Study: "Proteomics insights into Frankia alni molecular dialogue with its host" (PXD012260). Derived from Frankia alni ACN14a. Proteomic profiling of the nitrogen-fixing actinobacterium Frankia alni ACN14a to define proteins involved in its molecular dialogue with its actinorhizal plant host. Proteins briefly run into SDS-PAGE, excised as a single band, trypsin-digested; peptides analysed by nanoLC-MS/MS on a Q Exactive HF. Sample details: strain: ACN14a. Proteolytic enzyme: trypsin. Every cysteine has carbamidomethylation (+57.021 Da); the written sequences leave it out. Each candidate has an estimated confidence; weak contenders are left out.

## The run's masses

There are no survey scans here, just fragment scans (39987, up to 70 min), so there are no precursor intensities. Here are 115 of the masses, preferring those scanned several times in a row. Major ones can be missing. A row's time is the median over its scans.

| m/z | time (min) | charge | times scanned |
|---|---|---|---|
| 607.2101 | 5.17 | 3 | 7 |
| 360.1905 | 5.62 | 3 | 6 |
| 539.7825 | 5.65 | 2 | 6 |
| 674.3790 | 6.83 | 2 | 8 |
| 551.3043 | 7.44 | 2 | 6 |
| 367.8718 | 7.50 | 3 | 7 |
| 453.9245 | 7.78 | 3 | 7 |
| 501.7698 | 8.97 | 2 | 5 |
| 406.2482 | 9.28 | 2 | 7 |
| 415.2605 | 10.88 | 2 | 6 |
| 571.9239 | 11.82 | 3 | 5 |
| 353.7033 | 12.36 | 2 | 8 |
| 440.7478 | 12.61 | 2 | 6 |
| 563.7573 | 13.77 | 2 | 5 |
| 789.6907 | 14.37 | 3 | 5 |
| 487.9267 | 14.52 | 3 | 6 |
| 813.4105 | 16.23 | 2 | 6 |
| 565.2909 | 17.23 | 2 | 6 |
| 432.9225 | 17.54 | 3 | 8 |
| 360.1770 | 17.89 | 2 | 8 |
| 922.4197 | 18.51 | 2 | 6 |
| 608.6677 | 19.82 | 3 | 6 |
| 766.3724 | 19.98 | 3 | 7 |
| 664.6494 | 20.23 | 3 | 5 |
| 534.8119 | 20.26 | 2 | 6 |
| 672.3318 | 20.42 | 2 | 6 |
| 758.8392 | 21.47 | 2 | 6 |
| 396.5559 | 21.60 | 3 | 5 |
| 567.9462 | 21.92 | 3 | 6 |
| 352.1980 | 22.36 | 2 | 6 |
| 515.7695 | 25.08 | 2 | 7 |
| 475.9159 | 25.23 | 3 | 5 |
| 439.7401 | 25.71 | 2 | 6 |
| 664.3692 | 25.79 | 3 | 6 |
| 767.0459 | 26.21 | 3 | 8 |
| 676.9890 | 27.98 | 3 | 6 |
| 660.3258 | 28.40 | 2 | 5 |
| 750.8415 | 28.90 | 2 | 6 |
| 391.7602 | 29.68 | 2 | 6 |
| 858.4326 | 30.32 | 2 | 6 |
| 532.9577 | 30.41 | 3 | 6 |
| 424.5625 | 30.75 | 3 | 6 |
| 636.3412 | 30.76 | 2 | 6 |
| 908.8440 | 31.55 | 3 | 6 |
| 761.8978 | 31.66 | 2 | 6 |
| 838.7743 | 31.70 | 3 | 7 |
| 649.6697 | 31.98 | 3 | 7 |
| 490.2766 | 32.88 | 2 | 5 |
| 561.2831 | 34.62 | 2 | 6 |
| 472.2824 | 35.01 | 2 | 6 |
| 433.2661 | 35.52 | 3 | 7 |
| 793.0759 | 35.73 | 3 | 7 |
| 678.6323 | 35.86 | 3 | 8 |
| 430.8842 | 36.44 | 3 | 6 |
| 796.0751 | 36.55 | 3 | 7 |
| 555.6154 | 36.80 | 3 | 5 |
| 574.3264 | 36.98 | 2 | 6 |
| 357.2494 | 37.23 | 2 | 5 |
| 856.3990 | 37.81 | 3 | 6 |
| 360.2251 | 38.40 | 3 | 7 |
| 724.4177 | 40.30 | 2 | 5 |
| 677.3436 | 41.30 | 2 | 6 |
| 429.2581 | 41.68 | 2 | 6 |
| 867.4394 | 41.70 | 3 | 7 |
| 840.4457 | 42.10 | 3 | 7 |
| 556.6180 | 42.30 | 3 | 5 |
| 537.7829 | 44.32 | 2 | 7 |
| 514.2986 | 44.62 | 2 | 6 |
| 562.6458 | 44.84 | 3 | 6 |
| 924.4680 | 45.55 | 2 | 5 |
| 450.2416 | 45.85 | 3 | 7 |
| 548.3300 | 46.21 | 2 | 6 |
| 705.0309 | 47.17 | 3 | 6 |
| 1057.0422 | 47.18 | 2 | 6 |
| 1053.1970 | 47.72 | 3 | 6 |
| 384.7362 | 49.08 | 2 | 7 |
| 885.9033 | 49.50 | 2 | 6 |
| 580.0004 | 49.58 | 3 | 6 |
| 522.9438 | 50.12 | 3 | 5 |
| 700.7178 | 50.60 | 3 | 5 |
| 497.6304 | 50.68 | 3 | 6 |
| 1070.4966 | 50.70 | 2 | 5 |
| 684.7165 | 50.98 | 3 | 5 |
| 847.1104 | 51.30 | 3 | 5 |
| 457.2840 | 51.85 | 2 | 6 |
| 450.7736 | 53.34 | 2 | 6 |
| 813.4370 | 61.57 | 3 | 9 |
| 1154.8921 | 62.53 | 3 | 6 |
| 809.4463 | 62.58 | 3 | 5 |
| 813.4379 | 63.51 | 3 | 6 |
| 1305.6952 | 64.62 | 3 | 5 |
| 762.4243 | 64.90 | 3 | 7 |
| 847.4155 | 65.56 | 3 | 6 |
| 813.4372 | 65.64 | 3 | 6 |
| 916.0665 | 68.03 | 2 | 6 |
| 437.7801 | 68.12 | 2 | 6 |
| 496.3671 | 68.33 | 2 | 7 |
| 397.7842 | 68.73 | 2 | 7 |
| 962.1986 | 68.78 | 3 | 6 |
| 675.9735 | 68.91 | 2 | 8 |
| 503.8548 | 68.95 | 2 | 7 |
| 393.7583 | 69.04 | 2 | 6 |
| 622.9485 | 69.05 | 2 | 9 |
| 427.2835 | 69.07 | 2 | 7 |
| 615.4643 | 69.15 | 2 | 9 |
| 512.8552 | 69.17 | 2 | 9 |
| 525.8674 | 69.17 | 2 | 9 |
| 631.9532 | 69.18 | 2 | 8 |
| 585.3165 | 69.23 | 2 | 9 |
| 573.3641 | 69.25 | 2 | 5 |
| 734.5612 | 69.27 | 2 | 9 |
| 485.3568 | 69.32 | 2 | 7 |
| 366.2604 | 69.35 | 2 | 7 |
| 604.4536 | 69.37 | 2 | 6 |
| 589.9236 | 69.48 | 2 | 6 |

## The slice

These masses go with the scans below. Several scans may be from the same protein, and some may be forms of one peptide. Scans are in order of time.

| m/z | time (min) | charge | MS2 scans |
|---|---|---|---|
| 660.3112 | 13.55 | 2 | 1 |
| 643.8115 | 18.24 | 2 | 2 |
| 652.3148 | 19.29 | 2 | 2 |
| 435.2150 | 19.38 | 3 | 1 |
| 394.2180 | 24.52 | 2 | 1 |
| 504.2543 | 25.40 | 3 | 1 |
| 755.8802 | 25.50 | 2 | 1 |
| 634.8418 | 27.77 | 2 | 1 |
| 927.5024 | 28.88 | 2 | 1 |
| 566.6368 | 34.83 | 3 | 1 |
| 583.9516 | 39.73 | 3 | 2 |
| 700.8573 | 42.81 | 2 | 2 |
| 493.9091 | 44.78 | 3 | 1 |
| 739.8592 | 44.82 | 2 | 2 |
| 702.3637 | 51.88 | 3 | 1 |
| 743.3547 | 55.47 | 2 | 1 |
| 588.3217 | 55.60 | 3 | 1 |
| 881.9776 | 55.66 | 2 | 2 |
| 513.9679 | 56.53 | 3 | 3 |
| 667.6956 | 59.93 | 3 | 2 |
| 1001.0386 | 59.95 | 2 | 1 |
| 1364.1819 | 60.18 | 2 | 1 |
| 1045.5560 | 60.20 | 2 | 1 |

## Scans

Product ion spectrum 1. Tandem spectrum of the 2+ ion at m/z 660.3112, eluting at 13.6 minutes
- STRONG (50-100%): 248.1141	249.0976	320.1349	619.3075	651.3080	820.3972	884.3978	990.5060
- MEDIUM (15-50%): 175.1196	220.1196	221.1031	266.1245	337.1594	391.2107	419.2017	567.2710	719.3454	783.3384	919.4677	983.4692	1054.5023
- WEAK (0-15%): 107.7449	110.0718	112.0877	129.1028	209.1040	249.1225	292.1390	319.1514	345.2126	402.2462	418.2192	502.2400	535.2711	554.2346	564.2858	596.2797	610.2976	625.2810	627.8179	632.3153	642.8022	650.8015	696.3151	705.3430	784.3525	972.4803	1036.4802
Ion assignments:
175.1196,y1 +R
554.2346,y4 +M(+15.99)MT
625.2810,y5 +A
696.3151,y6 +A
783.3384,y7 +S
884.3978,y8 +T
983.4692,y9 +V
1054.5023,y10 +A
596.2797,y11++ +H
266.1245,b2 +QH
337.1594,b3 +A
632.3153,y6-CH4SO
719.3454,y7-CH4SO
820.3972,y8-CH4SO
919.4677,y9-CH4SO
990.5060,y10-CH4SO
1036.4802,y10-H2O
564.2858,y11-CH4SO++
248.1141,b2-H2O
249.0976,b2-NH3
319.1514,b3-H2O
320.1349,b3-NH3
418.2192,b4-H2O
419.2017,b4-NH3
651.3080,p-H2O++
209.1040,int. HA
110.0718,H immonium
112.0877,R-NH3 immonium
Candidates, best first:
1) QHAVTSAAM(+15.99)MTR (low, 50%)
2) QHAVTSAAMM(+15.99)TR (low, 50%)
Positional isomers that this scan does not fully resolve.
Source protein: methylmalonyl-CoA mutase (mutA, Q0RFZ7)

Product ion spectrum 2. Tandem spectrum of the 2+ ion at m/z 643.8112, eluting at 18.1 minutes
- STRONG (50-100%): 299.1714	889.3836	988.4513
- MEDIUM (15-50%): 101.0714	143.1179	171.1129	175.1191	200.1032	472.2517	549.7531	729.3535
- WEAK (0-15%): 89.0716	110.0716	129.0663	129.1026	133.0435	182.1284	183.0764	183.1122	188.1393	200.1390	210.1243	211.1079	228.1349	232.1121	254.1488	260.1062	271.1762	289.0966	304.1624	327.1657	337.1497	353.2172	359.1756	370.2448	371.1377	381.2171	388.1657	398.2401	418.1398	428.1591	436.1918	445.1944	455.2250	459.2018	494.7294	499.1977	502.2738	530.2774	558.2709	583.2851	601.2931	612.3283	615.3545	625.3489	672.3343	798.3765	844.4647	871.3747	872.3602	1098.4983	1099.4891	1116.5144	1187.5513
Ion assignments:
175.1191,y1 +R
304.1624,y2 +E
472.2517,y4 +PA
601.2931,y5 +E
672.3343,y6 +A
729.3535,y7 +G
889.3836,y8 +C
445.1944,y8++
988.4513,y9 +V
494.7294,y9++
1116.5144,y10 +Q
1187.5513,y11 +A
171.1129,b2 +VA
299.1714,b3 +Q
398.2401,b4 +V
558.2709,b5 +C
455.2250,y4-NH3
583.2851,y5-H2O
871.3747,y8-H2O
872.3602,y8-NH3
436.1918,y8-H2O++
1098.4983,y10-H2O
1099.4891,y10-NH3
549.7531,y10-H2O++
381.2171,b4-NH3
143.1179,a2
271.1762,a3
370.2448,a4
530.2774,a5
129.0663,int. GA
200.1032,int. AQ
200.1390,int. QV-CO
228.1349,int. QV
232.1121,int. VC-CO
260.1062,int. VC
289.0966,int. CGA
388.1657,int. QVC
418.1398,int. CGAE
459.2018,int. AQVC
101.0714,Q immonium
133.0435,C(cam) immonium
Candidates, best first:
1) VAQVCGAEPAER (high, 99%)
Source protein: methylmalonyl-CoA mutase (mutA, Q0RFZ7)

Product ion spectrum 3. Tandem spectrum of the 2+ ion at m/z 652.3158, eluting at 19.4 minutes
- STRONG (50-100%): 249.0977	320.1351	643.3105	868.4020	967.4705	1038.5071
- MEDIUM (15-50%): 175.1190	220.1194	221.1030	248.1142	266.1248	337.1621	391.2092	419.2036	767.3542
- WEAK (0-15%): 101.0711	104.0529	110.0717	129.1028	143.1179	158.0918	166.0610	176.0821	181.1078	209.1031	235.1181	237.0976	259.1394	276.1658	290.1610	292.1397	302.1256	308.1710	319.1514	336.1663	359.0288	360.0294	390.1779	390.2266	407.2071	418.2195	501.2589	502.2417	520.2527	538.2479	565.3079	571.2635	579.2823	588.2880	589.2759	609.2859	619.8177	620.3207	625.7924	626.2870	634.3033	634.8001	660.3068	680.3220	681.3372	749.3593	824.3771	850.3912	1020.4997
Ion assignments:
175.1190,y1 +R
276.1658,y2 +T
407.2071,y3 +M
538.2479,y4 +M
609.2859,y5 +A
680.3220,y6 +A
767.3542,y7 +S
868.4020,y8 +T
967.4705,y9 +V
1038.5071,y10 +A
588.2880,y11++ +H
266.1248,b2 +QH
337.1621,b3 +A
158.0918,y1-NH3
259.1394,y2-NH3
390.1779,y3-NH3
850.3912,y8-H2O
1020.4997,y10-H2O
579.2823,y11-H2O++
248.1142,b2-H2O
249.0977,b2-NH3
319.1514,b3-H2O
320.1351,b3-NH3
418.2195,b4-H2O
419.2036,b4-NH3
520.2527,b5-NH3
749.3593,b8-NH3
101.0711,a1
643.3105,p-H2O++
181.1078,int. HA-CO
209.1031,int. HA
308.1710,int. HAV
104.0529,M immonium
110.0717,H immonium
Candidates, best first:
1) QHAVTSAAMMTR (high, 99%)
Source protein: methylmalonyl-CoA mutase (mutA, Q0RFZ7)

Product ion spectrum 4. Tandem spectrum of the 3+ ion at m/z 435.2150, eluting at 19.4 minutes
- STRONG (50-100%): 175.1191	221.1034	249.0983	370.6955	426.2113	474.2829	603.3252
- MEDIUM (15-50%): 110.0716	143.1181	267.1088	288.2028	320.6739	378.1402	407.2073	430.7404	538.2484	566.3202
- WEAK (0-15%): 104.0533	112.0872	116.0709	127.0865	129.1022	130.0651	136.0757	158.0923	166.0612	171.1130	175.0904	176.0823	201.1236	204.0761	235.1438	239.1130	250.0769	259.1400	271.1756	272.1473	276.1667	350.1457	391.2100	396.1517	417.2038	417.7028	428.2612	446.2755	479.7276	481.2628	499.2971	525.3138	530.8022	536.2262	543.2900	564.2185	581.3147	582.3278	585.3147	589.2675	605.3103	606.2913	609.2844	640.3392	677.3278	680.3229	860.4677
Same neutral mass as scan 3, in a different charge state and at about the same time. Recurring here: scan 3's y1, y2, y3, y4, y5 and y6.
Ion assignments:
175.1191,y1 +R
276.1667,y2 +T
407.2073,y3 +M
538.2484,y4 +M
609.2844,y5 +A
680.3229,y6 +A
158.0923,y1-NH3
259.1400,y2-NH3
249.0983,b2-NH3
104.0533,M immonium
110.0716,H immonium
112.0872,R-NH3 immonium
Candidates, best first:
1) QHAVTSAAMMTR (high, 99%)
Source protein: methylmalonyl-CoA mutase (mutA, Q0RFZ7)

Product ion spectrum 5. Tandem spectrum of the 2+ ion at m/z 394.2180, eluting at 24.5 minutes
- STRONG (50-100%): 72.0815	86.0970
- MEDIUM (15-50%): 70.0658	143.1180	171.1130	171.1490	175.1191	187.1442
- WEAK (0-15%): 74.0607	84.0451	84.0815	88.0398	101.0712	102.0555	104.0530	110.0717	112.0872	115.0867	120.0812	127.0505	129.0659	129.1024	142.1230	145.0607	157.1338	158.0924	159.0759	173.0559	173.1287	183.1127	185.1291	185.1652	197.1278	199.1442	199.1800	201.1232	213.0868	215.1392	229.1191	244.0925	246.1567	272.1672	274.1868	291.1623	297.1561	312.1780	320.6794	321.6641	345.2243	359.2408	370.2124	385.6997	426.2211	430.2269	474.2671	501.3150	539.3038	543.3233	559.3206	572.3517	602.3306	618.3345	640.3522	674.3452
Ion assignments:
175.1191,y1 +R
246.1567,y2 +A
359.2408,y3 +L
559.3206,y5 +AE
674.3452,y6 +D
229.1191,b2 +ID
158.0924,y1-NH3
201.1232,a2
84.0451,E-H2O immonium
86.0970,L/I immonium
88.0398,D immonium
102.0555,E immonium
112.0872,R-NH3 immonium
Candidates, best first:
1) IDAELAR (low, 60%)
2) LDDVVAR (very low, 30%)
3) LDAELAR (very low, 5%)
Source protein: Aminopeptidase N (FRAAL1858, Q0RPM3), if the peptide is right

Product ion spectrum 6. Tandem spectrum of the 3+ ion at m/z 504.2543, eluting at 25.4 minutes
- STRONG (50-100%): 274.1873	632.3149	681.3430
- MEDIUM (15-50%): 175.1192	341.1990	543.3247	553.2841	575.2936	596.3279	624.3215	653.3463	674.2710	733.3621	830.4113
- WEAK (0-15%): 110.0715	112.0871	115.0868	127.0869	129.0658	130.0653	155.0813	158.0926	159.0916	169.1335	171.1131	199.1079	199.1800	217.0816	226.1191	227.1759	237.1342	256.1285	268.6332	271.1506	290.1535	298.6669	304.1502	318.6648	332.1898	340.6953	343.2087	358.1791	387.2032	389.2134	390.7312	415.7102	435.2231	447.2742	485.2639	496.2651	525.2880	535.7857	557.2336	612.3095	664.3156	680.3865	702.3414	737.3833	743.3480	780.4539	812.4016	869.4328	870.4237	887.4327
Ion assignments:
175.1192,y1 +R
274.1873,y2 +V
389.2134,y3 +D
575.2936,y4 +W
632.3149,y5 +G
733.3621,y6 +T
830.4113,y7 +P
415.7102,y7++
887.4327,y8 +G
271.1506,b3 +GGR
496.2651,b5 +PQ
553.2841,b6 +G
624.3215,b7 +A
681.3430,b8 +G
158.0926,y1-NH3
358.1791,y6-H2O++
812.4016,y7-H2O
869.4328,y8-H2O
268.6332,b6-NH3++
304.1502,b7-NH3++
664.3156,b8-NH3
525.2880,a6
596.3279,a7
653.3463,a8
127.0869,int. GP-CO
129.0658,int. GA
155.0813,int. GP
171.1131,int. PT-CO
199.1079,int. PT
226.1191,int. PQ
256.1285,int. GPT
557.2336,int. PTGWD
112.0871,R-NH3 immonium
159.0916,W immonium
Candidates, best first:
1) GGRPQGAGPTGWDVR (high, 99%)
Source protein: methylmalonyl-CoA mutase (mutA, Q0RFZ7)

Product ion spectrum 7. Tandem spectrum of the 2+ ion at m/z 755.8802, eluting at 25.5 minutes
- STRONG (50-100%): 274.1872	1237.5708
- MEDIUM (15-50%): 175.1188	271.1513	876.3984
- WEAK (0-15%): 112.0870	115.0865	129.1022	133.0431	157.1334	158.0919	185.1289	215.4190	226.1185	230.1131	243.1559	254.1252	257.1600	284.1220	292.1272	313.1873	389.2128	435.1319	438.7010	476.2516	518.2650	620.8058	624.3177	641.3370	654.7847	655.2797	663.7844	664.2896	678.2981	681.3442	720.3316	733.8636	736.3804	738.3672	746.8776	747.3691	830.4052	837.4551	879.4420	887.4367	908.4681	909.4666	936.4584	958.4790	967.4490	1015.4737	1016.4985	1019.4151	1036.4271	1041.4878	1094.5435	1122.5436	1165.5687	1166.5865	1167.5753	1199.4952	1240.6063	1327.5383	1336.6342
Same neutral mass as scan 6, in a different charge state and at about the same time. Shared peaks include scan 6's b3, b7, b8, y1, y2, y3 and y8.
Ion assignments:
175.1188,y1 +R
274.1872,y2 +V
389.2128,y3 +D
887.4367,y8
958.4790,y9 +A
1240.6063,y12 +PQG
620.8058,y12++
271.1513,b3 +GGR
624.3177,b7
681.3442,b8 +G
879.4420,b10 +PT
936.4584,b11 +G
1122.5436,b12 +W
1237.5708,b13 +D
1336.6342,b14 +V
158.0919,y1-NH3
257.1600,y2-NH3
254.1252,b3-NH3
243.1559,a3
908.4681,a11
1094.5435,a12
746.8776,p-H2O++
747.3691,p-NH3++
226.1185,int. PQ
112.0870,R-NH3 immonium
909.4666,a11 13C
Candidates, best first:
1) GGRPQGAGPTGWDVR (high, 99%)
Source protein: methylmalonyl-CoA mutase (mutA, Q0RFZ7)

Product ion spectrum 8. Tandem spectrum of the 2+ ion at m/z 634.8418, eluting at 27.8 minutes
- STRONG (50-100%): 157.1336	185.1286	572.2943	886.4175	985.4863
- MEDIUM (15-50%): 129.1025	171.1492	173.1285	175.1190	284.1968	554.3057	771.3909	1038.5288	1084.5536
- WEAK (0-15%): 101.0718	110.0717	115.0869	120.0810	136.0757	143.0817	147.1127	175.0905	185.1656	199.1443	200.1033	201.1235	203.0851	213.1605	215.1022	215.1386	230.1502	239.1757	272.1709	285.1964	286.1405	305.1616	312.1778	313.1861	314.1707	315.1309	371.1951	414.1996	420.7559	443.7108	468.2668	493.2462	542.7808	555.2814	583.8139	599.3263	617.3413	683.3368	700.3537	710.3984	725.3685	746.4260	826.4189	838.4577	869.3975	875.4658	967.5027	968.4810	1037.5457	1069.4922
Ion assignments:
175.1190,y1 +R
312.1778,y2 +H
572.2943,y4 +PY
700.3537,y5 +Q
771.3909,y6 +A
886.4175,y7 +D
443.7108,y7++
985.4863,y8 +V
493.2462,y8++
1084.5536,y9 +V
542.7808,y9++
599.3263,y10++ +L
185.1286,b2 +AL
284.1968,b3 +V
869.3975,y7-NH3
157.1336,a2
171.1492,int. VV-CO
185.1656,int. LV-CO
199.1443,int. VV
200.1033,int. AQ
213.1605,int. LV
215.1022,int. VD
286.1405,int. VDA
314.1707,int. VVD
315.1309,int. DAQ
414.1996,int. VDAQ
101.0718,Q immonium
110.0717,H immonium
136.0757,Y immonium
Candidates, best first:
1) ALVVDAQPYHR (high, 99%)
Source protein: methylmalonyl-CoA mutase (mutA, Q0RFZ7)
Another precursor seems to contribute: AMVEQGVPAGPGR/2 at m/z 634.82, with b2 203.0851, y6 554.3057, y8 710.3984, y9 838.4577, y10 967.5027

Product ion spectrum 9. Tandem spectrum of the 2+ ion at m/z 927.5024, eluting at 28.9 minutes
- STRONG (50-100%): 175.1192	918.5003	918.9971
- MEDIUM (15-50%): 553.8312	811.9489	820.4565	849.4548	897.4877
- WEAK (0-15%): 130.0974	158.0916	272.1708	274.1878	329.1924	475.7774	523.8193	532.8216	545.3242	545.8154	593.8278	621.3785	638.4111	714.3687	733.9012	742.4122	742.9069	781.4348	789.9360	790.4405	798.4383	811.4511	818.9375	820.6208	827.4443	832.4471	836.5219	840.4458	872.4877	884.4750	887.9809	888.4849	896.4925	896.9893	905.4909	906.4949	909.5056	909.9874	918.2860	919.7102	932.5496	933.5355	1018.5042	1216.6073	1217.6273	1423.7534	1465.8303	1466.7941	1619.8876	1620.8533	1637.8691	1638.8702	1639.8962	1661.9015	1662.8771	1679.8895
Ion assignments:
175.1192,y1 +R
638.4111,y5
836.5219,y7 +PT
475.7774,y8++ +N
553.8312,y9++ +R
1639.8962,y14
820.4565,y14++
1018.5042,b9
1216.6073,b11 +PT
1679.8895,b15
840.4458,b15++
158.0916,y1-NH3
621.3785,y5-NH3
932.5496,y8-H2O
933.5355,y8-NH3
545.3242,y9-NH3++
811.4511,y14-H2O++
811.9489,y14-NH3++
1661.9015,b15-H2O
1662.8771,b15-NH3
918.5003,p-H2O++
918.9971,p-NH3++
Candidates, best first:
1) VDAYLADRNPTPPLRR (fairly high, 90%)
Source protein: Aminopeptidase N (FRAAL1858, Q0RPM3)

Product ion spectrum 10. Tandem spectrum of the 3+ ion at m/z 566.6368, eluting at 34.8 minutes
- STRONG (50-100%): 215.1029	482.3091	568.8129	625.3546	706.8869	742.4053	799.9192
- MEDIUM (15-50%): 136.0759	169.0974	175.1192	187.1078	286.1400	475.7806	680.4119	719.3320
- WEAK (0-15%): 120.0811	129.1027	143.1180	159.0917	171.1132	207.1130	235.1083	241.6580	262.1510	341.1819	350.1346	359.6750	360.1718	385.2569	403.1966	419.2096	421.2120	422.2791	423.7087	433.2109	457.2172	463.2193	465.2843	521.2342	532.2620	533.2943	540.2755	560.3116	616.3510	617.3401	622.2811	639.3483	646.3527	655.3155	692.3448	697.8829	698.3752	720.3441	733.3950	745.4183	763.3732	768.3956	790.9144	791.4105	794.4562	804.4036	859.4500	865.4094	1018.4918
Relative to scan 9, this peptide measures about 156.10 Da lighter. Recurring here: that scan's b9 and y1. Shifted by that mass, divided by the ion's charge: that scan's y5 to 482.3091 (y4 here), y7 to 680.4119 (y6 here), y9++ to 475.7806 (y8++ here), y14++ to 742.4053 (y13++ here).
Ion assignments:
175.1192,y1 +R
385.2569,y3 +PL
482.3091,y4 +P
241.6580,y4++
680.4119,y6 +PT
794.4562,y7 +N
475.7806,y8++ +R
533.2943,y9++ +D
568.8129,y10++ +A
625.3546,y11++ +L
706.8869,y12++ +Y
742.4053,y13++ +A
799.9192,y14++ +D
215.1029,b2 +VD
286.1400,b3 +A
1018.4918,b9
465.2843,y4-NH3
616.3510,y11-H2O++
697.8829,y12-H2O++
698.3752,y12-NH3++
733.3950,y13-H2O++
790.9144,y14-H2O++
791.4105,y14-NH3++
187.1078,a2
207.1130,int. AY-CO
235.1083,int. AY
350.1346,int. DAY
457.2172,int. ADRN
463.2193,int. DAYL
136.0759,Y immonium
Candidates, best first:
1) VDAYLADRNPTPPLR (high, 99%)
Source protein: Aminopeptidase N (FRAAL1858, Q0RPM3)

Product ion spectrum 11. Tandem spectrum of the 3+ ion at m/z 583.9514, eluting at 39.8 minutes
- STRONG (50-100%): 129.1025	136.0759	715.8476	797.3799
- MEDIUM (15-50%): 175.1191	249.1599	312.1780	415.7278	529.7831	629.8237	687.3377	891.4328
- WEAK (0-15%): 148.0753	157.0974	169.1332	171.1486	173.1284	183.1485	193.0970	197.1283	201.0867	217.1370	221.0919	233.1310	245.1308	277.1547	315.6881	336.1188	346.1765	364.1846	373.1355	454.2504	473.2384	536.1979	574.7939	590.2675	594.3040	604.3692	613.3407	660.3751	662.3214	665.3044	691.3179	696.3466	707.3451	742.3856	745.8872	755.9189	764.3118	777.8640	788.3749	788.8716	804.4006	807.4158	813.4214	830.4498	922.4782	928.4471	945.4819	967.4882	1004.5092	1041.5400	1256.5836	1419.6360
Ion assignments:
175.1191,y1 +R
315.6881,y5++
830.4498,y7 +AE
415.7278,y7++
945.4819,y8 +D
473.2384,y8++
529.7831,y9++ +I
594.3040,y10++ +E
629.8237,y11++ +A
687.3377,y12++ +D
715.8476,y13++ +G
797.3799,y14++ +Y
157.0974,b2 +GV
788.3749,b15++
613.3407,y5-NH3
742.3856,y6-NH3
813.4214,y7-NH3
928.4471,y8-NH3
1041.5400,y9-NH3
788.8716,y14-NH3++
129.1025,a2
193.0970,int. YG-CO
201.0867,int. AE
221.0919,int. YG
336.1188,int. YGD
373.1355,int. GDAE
136.0759,Y immonium
Candidates, best first:
1) GVYGDAEIDAELARDR (high, 99%)
Source protein: Aminopeptidase N (FRAAL1858, Q0RPM3)

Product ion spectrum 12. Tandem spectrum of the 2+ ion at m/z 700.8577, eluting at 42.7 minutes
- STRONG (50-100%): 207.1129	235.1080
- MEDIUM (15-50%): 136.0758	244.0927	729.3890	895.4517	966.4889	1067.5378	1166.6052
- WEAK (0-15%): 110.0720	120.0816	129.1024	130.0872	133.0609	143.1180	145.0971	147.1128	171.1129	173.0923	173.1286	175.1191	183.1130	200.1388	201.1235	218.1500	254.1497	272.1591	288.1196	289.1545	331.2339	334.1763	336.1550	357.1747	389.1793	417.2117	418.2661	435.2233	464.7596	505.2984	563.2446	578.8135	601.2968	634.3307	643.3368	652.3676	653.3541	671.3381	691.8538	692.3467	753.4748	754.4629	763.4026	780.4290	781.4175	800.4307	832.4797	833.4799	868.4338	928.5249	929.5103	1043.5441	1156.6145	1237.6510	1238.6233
Ion assignments:
147.1128,y1 +K
218.1500,y2 +A
331.2339,y3 +I
418.2661,y4 +S
505.2984,y5 +S
652.3676,y6 +F
780.4290,y7 +Q
895.4517,y8 +D
966.4889,y9 +A
1067.5378,y10 +T
1166.6052,y11 +V
1237.6510,y12 +A
235.1080,b2 +YA
334.1763,b3 +V
435.2233,b4 +T
129.1024,y1-H2O
130.0872,y1-NH3
200.1388,y2-H2O
201.1235,y2-NH3
763.4026,y7-NH3
417.2117,b4-H2O
207.1129,a2
691.8538,p-H2O++
692.3467,p-NH3++
143.1180,int. AV-CO
145.0971,int. TA-CO
171.1129,int. AV
173.0923,int. TA
244.0927,int. DQ
254.1497,int. AVT-H2O
272.1591,int. AVT
288.1196,int. TAD
120.0816,F immonium
136.0758,Y immonium
Candidates, best first:
1) YAVTADQFSSIAK (high, 99%)
Source protein: methylmalonyl-CoA mutase (mutA, Q0RFZ7)

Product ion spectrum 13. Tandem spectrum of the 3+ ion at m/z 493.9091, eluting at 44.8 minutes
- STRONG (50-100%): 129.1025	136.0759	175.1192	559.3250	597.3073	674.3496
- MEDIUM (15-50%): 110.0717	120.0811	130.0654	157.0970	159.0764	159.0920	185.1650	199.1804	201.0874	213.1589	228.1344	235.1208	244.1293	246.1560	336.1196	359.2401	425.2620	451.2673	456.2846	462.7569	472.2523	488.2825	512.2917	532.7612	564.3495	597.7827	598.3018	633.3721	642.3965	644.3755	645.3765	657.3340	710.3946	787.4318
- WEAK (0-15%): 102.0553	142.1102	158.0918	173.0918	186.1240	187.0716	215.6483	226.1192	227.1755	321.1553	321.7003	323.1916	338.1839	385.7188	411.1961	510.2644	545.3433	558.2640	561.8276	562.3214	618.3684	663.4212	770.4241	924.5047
Ion assignments:
175.1192,y1 +R
246.1560,y2 +A
359.2401,y3 +L
488.2825,y4 +E
559.3250,y5 +A
674.3496,y6 +D
787.4318,y7 +I
157.0970,b2 +GV
158.0918,y1-NH3
129.1025,a2
336.1196,int. YGD
102.0553,E immonium
136.0759,Y immonium
Candidates, best first:
1) GVYGDAEIDAELAR with an M+1 precursor (high, 99%)
Source protein: Aminopeptidase N (FRAAL1858, Q0RPM3)

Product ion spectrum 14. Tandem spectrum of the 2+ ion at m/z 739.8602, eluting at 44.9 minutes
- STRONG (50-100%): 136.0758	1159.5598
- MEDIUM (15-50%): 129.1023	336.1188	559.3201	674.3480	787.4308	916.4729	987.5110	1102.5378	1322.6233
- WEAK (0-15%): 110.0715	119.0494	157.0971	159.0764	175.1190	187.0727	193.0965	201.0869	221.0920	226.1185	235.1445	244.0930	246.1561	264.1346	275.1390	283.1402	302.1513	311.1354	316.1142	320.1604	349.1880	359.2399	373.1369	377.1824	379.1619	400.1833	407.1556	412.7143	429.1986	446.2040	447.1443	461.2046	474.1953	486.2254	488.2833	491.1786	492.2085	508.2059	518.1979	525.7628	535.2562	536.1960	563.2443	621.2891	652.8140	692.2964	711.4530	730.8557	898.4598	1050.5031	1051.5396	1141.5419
Against scan 11, this peptide measures about 271.13 Da lighter. Shared peaks include that scan's b2 and y1. Moved by the same mass: scan 11's y7 to 559.3201 (y5 here), y8 to 674.3480 (y6 here).
Ion assignments:
175.1190,y1 +R
246.1561,y2 +A
359.2399,y3 +L
488.2833,y4 +E
559.3201,y5 +A
674.3480,y6 +D
787.4308,y7 +I
916.4729,y8 +E
987.5110,y9 +A
1102.5378,y10 +D
1159.5598,y11 +G
1322.6233,y12 +Y
157.0971,b2 +GV
320.1604,b3 +Y
377.1824,b4 +G
492.2085,b5 +D
563.2443,b6 +A
898.4598,y8-H2O
1141.5419,y11-H2O
652.8140,y12-H2O++
302.1513,b3-H2O
474.1953,b5-H2O
129.1023,a2
349.1880,a4
730.8557,p-H2O++
159.0764,int. DA-CO
187.0727,int. DA
193.0965,int. YG-CO
201.0869,int. AE
221.0920,int. YG
244.0930,int. GDA
316.1142,int. DAE
336.1188,int. YGD
373.1369,int. GDAE
407.1556,int. YGDA
429.1986,int. DAEI
136.0758,Y immonium
Candidates, best first:
1) GVYGDAEIDAELAR (high, 99%)
Source protein: Aminopeptidase N (FRAAL1858, Q0RPM3)

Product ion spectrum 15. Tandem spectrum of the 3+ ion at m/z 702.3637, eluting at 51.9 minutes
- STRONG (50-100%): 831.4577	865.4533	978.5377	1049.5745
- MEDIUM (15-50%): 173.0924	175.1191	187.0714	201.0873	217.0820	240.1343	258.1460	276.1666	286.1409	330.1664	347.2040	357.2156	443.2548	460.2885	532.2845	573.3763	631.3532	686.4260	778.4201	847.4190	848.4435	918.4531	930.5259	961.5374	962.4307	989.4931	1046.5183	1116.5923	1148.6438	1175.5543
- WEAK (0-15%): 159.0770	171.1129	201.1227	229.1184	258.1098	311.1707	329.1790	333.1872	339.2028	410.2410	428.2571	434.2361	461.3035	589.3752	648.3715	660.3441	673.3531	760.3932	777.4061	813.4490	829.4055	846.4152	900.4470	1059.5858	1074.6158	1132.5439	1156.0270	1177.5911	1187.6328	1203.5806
Ion assignments:
175.1191,y1 +R
276.1666,y2 +T
347.2040,y3 +A
460.2885,y4 +L
573.3763,y5 +L
831.4577,y7 +EE
930.5259,y8 +V
1116.5923,y10 +GE
1187.6328,y11 +A
673.3531,b7
760.3932,b8 +S
847.4190,b9 +S
918.4531,b10 +A
989.4931,b11 +A
1046.5183,b12 +G
1175.5543,b13 +E
813.4490,y7-H2O
829.4055,b9-H2O
900.4470,b10-H2O
258.1098,int. AGE
286.1409,int. GEV
Candidates, best first:
1) KSGVATESSAAGEVEELLATR (high, 99%)
Source protein: methylmalonyl-CoA mutase (mutA, Q0RFZ7)

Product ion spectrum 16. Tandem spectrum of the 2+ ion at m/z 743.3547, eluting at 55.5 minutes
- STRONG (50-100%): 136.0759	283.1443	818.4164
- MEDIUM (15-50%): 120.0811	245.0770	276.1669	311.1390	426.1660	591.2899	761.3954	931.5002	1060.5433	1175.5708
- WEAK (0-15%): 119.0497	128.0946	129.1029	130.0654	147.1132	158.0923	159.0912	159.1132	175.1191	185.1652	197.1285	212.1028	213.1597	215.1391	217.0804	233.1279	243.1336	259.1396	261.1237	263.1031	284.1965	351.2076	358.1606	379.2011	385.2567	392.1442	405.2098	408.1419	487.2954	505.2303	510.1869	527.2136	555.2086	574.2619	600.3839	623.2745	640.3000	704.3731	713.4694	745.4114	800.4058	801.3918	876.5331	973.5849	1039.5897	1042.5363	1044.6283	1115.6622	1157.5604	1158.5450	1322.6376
Ion assignments:
175.1191,y1 +R
276.1669,y2 +T
405.2098,y3 +E
591.2899,y4 +W
704.3731,y5 +I
761.3954,y6 +G
818.4164,y7 +G
931.5002,y8 +I
1060.5433,y9 +E
1175.5708,y10 +D
1322.6376,y11 +F
311.1390,b2 +YF
426.1660,b3 +D
555.2086,b4 +E
158.0923,y1-NH3
259.1396,y2-NH3
574.2619,y4-NH3
800.4058,y7-H2O
801.3918,y7-NH3
1042.5363,y9-H2O
1157.5604,y10-H2O
1158.5450,y10-NH3
283.1443,a2
527.2136,a4
215.1391,int. EI-CO
217.0804,int. DE-CO
243.1336,int. EI
245.0770,int. DE
263.1031,int. FD
358.1606,int. DEI
392.1442,int. FDE
505.2303,int. FDEI
120.0811,F immonium
136.0759,Y immonium
159.0912,W immonium
Candidates, best first:
1) YFDEIGGIWETR (high, 99%)
Source protein: Aminopeptidase N (FRAAL1858, Q0RPM3)

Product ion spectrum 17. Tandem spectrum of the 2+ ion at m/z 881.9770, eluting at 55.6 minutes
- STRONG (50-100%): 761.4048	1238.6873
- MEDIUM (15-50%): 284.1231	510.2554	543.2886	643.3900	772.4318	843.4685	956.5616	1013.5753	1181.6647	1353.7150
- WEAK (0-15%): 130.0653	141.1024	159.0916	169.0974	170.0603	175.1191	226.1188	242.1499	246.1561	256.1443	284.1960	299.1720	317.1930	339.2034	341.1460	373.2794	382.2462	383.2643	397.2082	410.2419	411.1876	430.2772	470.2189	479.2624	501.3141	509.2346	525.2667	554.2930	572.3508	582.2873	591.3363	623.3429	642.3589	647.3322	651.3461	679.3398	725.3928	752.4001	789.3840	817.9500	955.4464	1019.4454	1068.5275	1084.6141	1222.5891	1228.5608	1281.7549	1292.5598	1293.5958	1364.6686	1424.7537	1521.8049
Ion assignments:
175.1191,y1 +R
246.1561,y2 +A
317.1930,y3 +A
430.2772,y4 +L
501.3141,y5 +A
572.3508,y6 +A
643.3900,y7 +A
772.4318,y8 +E
843.4685,y9 +A
956.5616,y10 +L
1013.5753,y11 +G
1084.6141,y12 +A
1181.6647,y13 +P
591.3363,y13++
1238.6873,y14 +G
1353.7150,y15 +D
1424.7537,y16 +A
1521.8049,y17 +P
761.4048,y17++
817.9500,y18++ +L
242.1499,b3 +AGL
339.2034,b4 +P
410.2419,b5 +A
525.2667,b6 +D
582.2873,b7 +G
679.3398,b8 +P
752.4001,y17-H2O++
789.3840,b10-H2O
382.2462,a5
554.2930,a7
651.3461,a8
141.1024,int. PA-CO
169.0974,int. PA
226.1188,int. GPA
284.1231,int. PAD
341.1460,int. PADG
397.2082,int. LPAD
509.2346,int. PADGPA
Candidates, best first:
1) AGLPADGPAGLAEAAALAAR (high, 99%)
Source protein: methylmalonyl-CoA mutase (mutA, Q0RFZ7)
Another precursor seems to contribute: WPWCLDDM(+15.99)VPEAAR/2 at m/z 881.39, with b3 470.2189, y5 543.2886, y6 642.3589, y9 1019.4454, y11 1292.5598

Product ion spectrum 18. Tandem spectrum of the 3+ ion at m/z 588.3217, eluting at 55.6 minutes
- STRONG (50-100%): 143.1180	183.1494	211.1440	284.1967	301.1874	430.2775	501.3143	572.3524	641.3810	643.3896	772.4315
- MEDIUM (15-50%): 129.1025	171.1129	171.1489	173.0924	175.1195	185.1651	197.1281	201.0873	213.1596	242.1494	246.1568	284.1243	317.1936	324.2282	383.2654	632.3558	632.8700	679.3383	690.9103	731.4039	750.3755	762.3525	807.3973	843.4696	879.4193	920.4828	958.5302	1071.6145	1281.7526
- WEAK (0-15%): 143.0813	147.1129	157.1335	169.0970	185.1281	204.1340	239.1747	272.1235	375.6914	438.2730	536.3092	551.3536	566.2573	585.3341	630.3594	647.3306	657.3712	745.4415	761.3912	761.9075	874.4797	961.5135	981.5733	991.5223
The same neutral mass as scan 17, in a different charge state and at about the same time. Recurring here: that scan's y2, y3, y4, y5, y6, y7, y8 and y9.
Ion assignments:
175.1195,y1 +R
246.1568,y2 +A
317.1936,y3 +A
430.2775,y4 +L
501.3143,y5 +A
572.3524,y6 +A
643.3896,y7 +A
772.4315,y8 +E
843.4696,y9 +A
242.1494,b3 +AGL
679.3383,b8
750.3755,b9 +A
807.3973,b10 +G
920.4828,b11 +L
991.5223,b12 +A
272.1235,int. AEA
284.1243,int. PAD
Candidates, best first:
1) AGLPADGPAGLAEAAALAAR (high, 99%)
Source protein: methylmalonyl-CoA mutase (mutA, Q0RFZ7)

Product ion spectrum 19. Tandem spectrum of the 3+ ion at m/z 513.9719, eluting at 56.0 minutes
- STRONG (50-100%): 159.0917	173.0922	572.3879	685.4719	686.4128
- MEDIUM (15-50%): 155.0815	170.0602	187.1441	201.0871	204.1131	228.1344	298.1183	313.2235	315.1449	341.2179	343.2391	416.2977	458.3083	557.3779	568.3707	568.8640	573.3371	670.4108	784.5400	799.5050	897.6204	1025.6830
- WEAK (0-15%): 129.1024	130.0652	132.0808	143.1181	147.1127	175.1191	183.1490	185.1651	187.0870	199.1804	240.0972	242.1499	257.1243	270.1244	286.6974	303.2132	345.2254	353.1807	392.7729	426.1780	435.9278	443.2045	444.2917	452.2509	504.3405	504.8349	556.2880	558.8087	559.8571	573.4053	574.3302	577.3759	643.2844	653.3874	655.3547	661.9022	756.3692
Ion assignments:
147.1127,y1 +K
303.2132,y2 +R
416.2977,y3 +L
572.3879,y5 +GV
286.6974,y5++
685.4719,y6 +L
343.2391,y6++
784.5400,y7 +V
392.7729,y7++
897.6204,y8 +L
1025.6830,y9 +Q
577.3759,y10++ +Q
670.4108,y11++ +W
201.0871,b2 +AE
643.2844,b5 +WQQ
756.3692,b6 +L
129.1024,y1-H2O
504.8349,y9-NH3++
568.8640,y10-NH3++
661.9022,y11-NH3++
173.0922,a2
242.1499,int. QL
257.1243,int. QQ
315.1449,int. WQ
443.2045,int. WQQ
556.2880,int. WQQL
159.0917,W immonium
Candidates, best first:
1) AEWQQLVLGVLRK (high, 99%)
Source protein: methylmalonyl-CoA mutase (mutA, Q0RFZ7)
Another precursor seems to contribute: GGLILDIGLR/2 at m/z 513.82, with y1 175.1191, b3 228.1344, b4 341.2179, y3 345.2254, y4 458.3083, y5 573.3371, y7 799.5050

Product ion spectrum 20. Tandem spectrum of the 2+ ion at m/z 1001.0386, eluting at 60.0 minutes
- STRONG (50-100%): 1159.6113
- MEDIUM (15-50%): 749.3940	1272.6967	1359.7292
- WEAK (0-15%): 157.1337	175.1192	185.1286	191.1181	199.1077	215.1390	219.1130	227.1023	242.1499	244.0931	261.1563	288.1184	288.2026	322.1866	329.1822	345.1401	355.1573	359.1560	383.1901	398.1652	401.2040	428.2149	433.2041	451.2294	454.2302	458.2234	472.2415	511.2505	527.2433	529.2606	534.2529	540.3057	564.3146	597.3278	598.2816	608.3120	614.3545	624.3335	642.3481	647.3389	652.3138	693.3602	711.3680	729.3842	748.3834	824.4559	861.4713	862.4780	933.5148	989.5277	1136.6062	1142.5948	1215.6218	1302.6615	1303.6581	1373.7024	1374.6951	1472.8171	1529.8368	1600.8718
Ion assignments:
175.1192,y1 +R
322.1866,y2 +F
451.2294,y3 +E
564.3146,y4 +L
749.3940,y6 +GQ
862.4780,y7 +L
933.5148,y8 +A
1159.6113,y10 +PE
1272.6967,y11 +L
1359.7292,y12 +S
1472.8171,y13 +L
1529.8368,y14 +G
1600.8718,y15 +A
185.1286,b2 +AL
401.2040,b4 +TD
472.2415,b5 +A
529.2606,b6 +G
642.3481,b7 +L
729.3842,b8 +S
1142.5948,y10-NH3
383.1901,b4-H2O
454.2302,b5-H2O
511.2505,b6-H2O
624.3335,b7-H2O
711.3680,b8-H2O
824.4559,b9-H2O
157.1337,a2
614.3545,a7
199.1077,int. PE-CO
215.1390,int. LT
227.1023,int. PE
242.1499,int. QL
244.0931,int. DAG
288.1184,int. TDA
329.1822,int. AGLS
345.1401,int. TDAG
428.2149,int. GQLE
Candidates, best first:
1) ALTDAGLSLPEALGQLEFR (high, 99%)
Source protein: methylmalonyl-CoA mutase (mutA, Q0RFZ7)

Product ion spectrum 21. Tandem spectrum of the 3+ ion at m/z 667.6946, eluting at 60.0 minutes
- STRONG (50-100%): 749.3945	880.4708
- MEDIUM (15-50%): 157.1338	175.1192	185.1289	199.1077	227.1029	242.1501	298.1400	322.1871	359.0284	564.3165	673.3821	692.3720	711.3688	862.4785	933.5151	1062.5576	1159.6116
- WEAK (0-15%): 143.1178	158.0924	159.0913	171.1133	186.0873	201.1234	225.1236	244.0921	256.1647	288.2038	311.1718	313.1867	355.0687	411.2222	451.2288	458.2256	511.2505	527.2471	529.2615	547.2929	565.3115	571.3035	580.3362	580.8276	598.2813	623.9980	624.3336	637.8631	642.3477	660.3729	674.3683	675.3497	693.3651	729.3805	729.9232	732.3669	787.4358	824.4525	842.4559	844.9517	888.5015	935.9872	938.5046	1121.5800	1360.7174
Same neutral mass as scan 20, in a different charge state and at about the same time. Shared peaks include that scan's y1, y2, y3, y4, y6, y7, y8 and y10.
Ion assignments:
175.1192,y1 +R
322.1871,y2 +F
451.2288,y3 +E
564.3165,y4 +L
692.3720,y5 +Q
749.3945,y6 +G
862.4785,y7 +L
933.5151,y8 +A
1062.5576,y9 +E
1159.6116,y10 +P
185.1289,b2 +AL
529.2615,b6
642.3477,b7 +L
729.3805,b8 +S
842.4559,b9 +L
158.0924,y1-NH3
547.2929,y4-NH3
674.3683,y5-H2O
675.3497,y5-NH3
732.3669,y6-NH3
571.3035,y10-H2O++
511.2505,b6-H2O
624.3336,b7-H2O
711.3688,b8-H2O
824.4525,b9-H2O
1121.5800,b12-H2O
157.1338,a2
143.1178,int. GL-CO
171.1133,int. GL
186.0873,int. GQ
199.1077,int. PE-CO
201.1234,int. LS
227.1029,int. PE
242.1501,int. QL
244.0921,int. DAG
298.1400,int. PEA
411.2222,int. LPEA
Candidates, best first:
1) ALTDAGLSLPEALGQLEFR (high, 99%)
Source protein: methylmalonyl-CoA mutase (mutA, Q0RFZ7)

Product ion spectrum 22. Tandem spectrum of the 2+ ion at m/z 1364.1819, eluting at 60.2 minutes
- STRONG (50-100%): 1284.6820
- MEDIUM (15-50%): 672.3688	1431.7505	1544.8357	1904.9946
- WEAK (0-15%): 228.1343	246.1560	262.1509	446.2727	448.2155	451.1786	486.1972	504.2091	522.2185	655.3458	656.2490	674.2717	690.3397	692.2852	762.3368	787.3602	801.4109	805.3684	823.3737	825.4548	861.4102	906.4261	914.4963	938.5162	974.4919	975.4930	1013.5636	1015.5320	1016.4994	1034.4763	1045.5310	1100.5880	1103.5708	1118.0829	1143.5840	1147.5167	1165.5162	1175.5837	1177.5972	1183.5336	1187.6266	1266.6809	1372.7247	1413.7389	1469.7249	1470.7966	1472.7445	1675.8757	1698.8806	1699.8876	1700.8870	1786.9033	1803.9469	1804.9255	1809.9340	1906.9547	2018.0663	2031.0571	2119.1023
Ion assignments:
246.1560,y2 +AR
446.2727,y4 +TV
672.3688,y6 +PE
801.4109,y7 +E
914.4963,y8 +I
1013.5636,y9 +V
1100.5880,y10 +S
1187.6266,y11 +S
1284.6820,y12 +P
1431.7505,y13 +F
1544.8357,y14 +L
1675.8757,y15 +M
1803.9469,y16 +Q
1904.9946,y17 +T
2018.0663,y18 +I
2119.1023,y19 +T
1103.5708,y20++ +S
451.1786,b4
522.2185,b5 +A
1183.5336,b11
655.3458,y6-NH3
1266.6809,y12-H2O
1413.7389,y13-H2O
1786.9033,y16-NH3
504.2091,b5-H2O
692.2852,b7-H2O
805.3684,b8-H2O
906.4261,b9-H2O
1034.4763,b10-H2O
1165.5162,b11-H2O
Candidates, best first:
1) SFDTASTITQMLFPSSVIEPETVAR (high, 99%)
Source protein: Aminopeptidase N (FRAAL1858, Q0RPM3)

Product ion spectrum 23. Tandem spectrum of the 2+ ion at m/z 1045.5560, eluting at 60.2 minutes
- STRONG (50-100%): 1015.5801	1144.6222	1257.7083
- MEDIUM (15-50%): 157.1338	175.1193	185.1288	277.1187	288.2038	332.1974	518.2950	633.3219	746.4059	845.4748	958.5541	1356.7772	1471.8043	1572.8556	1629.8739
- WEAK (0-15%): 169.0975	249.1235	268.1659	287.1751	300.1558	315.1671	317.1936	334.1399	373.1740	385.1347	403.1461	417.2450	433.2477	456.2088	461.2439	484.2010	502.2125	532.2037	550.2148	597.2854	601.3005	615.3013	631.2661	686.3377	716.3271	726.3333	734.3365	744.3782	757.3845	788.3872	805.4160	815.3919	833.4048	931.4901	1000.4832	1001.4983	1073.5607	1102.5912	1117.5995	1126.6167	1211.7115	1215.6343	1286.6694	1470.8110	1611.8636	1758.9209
Ion assignments:
175.1193,y1 +R
288.2038,y2 +L
417.2450,y3 +E
518.2950,y4 +T
633.3219,y5 +D
746.4059,y6 +L
845.4748,y7 +V
958.5541,y8 +L
1015.5801,y9 +G
1144.6222,y10 +E
1257.7083,y11 +I
1356.7772,y12 +V
1471.8043,y13 +D
1572.8556,y14 +T
1629.8739,y15 +G
1758.9209,y16 +E
185.1288,b2 +AL
332.1974,b3 +F
461.2439,b4 +E
734.3365,b7 +GTD
833.4048,b8 +V
1126.6167,y10-H2O
1611.8636,y15-H2O
601.3005,b6-H2O
716.3271,b7-H2O
815.3919,b8-H2O
157.1338,a2
433.2477,a4
805.4160,a8
249.1235,int. FE-CO
277.1187,int. FE
300.1558,int. IEG
334.1399,int. FEG
373.1740,int. GTDV
403.1461,int. EGTD
Candidates, best first:
1) ALFEGTDVIEGLVLDTELR (high, 99%)
Source protein: Aminopeptidase N (FRAAL1858, Q0RPM3)

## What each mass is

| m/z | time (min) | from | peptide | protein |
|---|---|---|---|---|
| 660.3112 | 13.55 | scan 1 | QHAVTSAAM(+15.99)MTR (site uncertain) | mutA |
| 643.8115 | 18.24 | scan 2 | VAQVCGAEPAER | mutA |
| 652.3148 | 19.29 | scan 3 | QHAVTSAAMMTR | mutA |
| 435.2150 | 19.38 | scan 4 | QHAVTSAAMMTR | mutA |
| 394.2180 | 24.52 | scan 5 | IDAELAR (uncertain) | Aminopeptidase N (Q0RPM3), if the peptide is right |
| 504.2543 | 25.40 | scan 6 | GGRPQGAGPTGWDVR | mutA |
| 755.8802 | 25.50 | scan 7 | GGRPQGAGPTGWDVR | mutA |
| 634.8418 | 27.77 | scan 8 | ALVVDAQPYHR | mutA |
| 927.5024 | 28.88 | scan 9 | VDAYLADRNPTPPLRR | Aminopeptidase N (Q0RPM3) |
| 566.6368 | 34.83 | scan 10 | VDAYLADRNPTPPLR | Aminopeptidase N (Q0RPM3) |
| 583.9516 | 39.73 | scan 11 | GVYGDAEIDAELARDR | Aminopeptidase N (Q0RPM3) |
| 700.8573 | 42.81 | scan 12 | YAVTADQFSSIAK | mutA |
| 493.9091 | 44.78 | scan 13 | GVYGDAEIDAELAR with an M+1 precursor | Aminopeptidase N (Q0RPM3) |
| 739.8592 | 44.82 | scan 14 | GVYGDAEIDAELAR | Aminopeptidase N (Q0RPM3) |
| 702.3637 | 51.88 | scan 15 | KSGVATESSAAGEVEELLATR | mutA |
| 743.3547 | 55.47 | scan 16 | YFDEIGGIWETR | Aminopeptidase N (Q0RPM3) |
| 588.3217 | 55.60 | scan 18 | AGLPADGPAGLAEAAALAAR | mutA |
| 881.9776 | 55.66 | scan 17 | AGLPADGPAGLAEAAALAAR | mutA |
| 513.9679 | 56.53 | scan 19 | AEWQQLVLGVLRK | mutA |
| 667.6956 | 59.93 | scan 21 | ALTDAGLSLPEALGQLEFR | mutA |
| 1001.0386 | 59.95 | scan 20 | ALTDAGLSLPEALGQLEFR | mutA |
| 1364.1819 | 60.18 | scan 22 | SFDTASTITQMLFPSSVIEPETVAR | Aminopeptidase N (Q0RPM3) |
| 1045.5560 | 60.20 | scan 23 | ALFEGTDVIEGLVLDTELR | Aminopeptidase N (Q0RPM3) |

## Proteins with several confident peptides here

- Scans 1, 2, 3, 4, 6, 7, 8, 12, 15, 17, 18, 19, 20 and 21: 9 peptides of methylmalonyl-CoA mutase (mutA, Q0RFZ7). These scans cover residues 20-52, 84-98, 196-215, 225-235, 257-288, 299-310 and 314-325 of its 635 residues.
- Scans 9, 10, 11, 13, 14, 16, 22 and 23: 7 peptides of Aminopeptidase N (FRAAL1858, Q0RPM3). These scans cover residues 667-685, 696-711 and 773-825 of its 849 residues. Scan 5 may belong here too.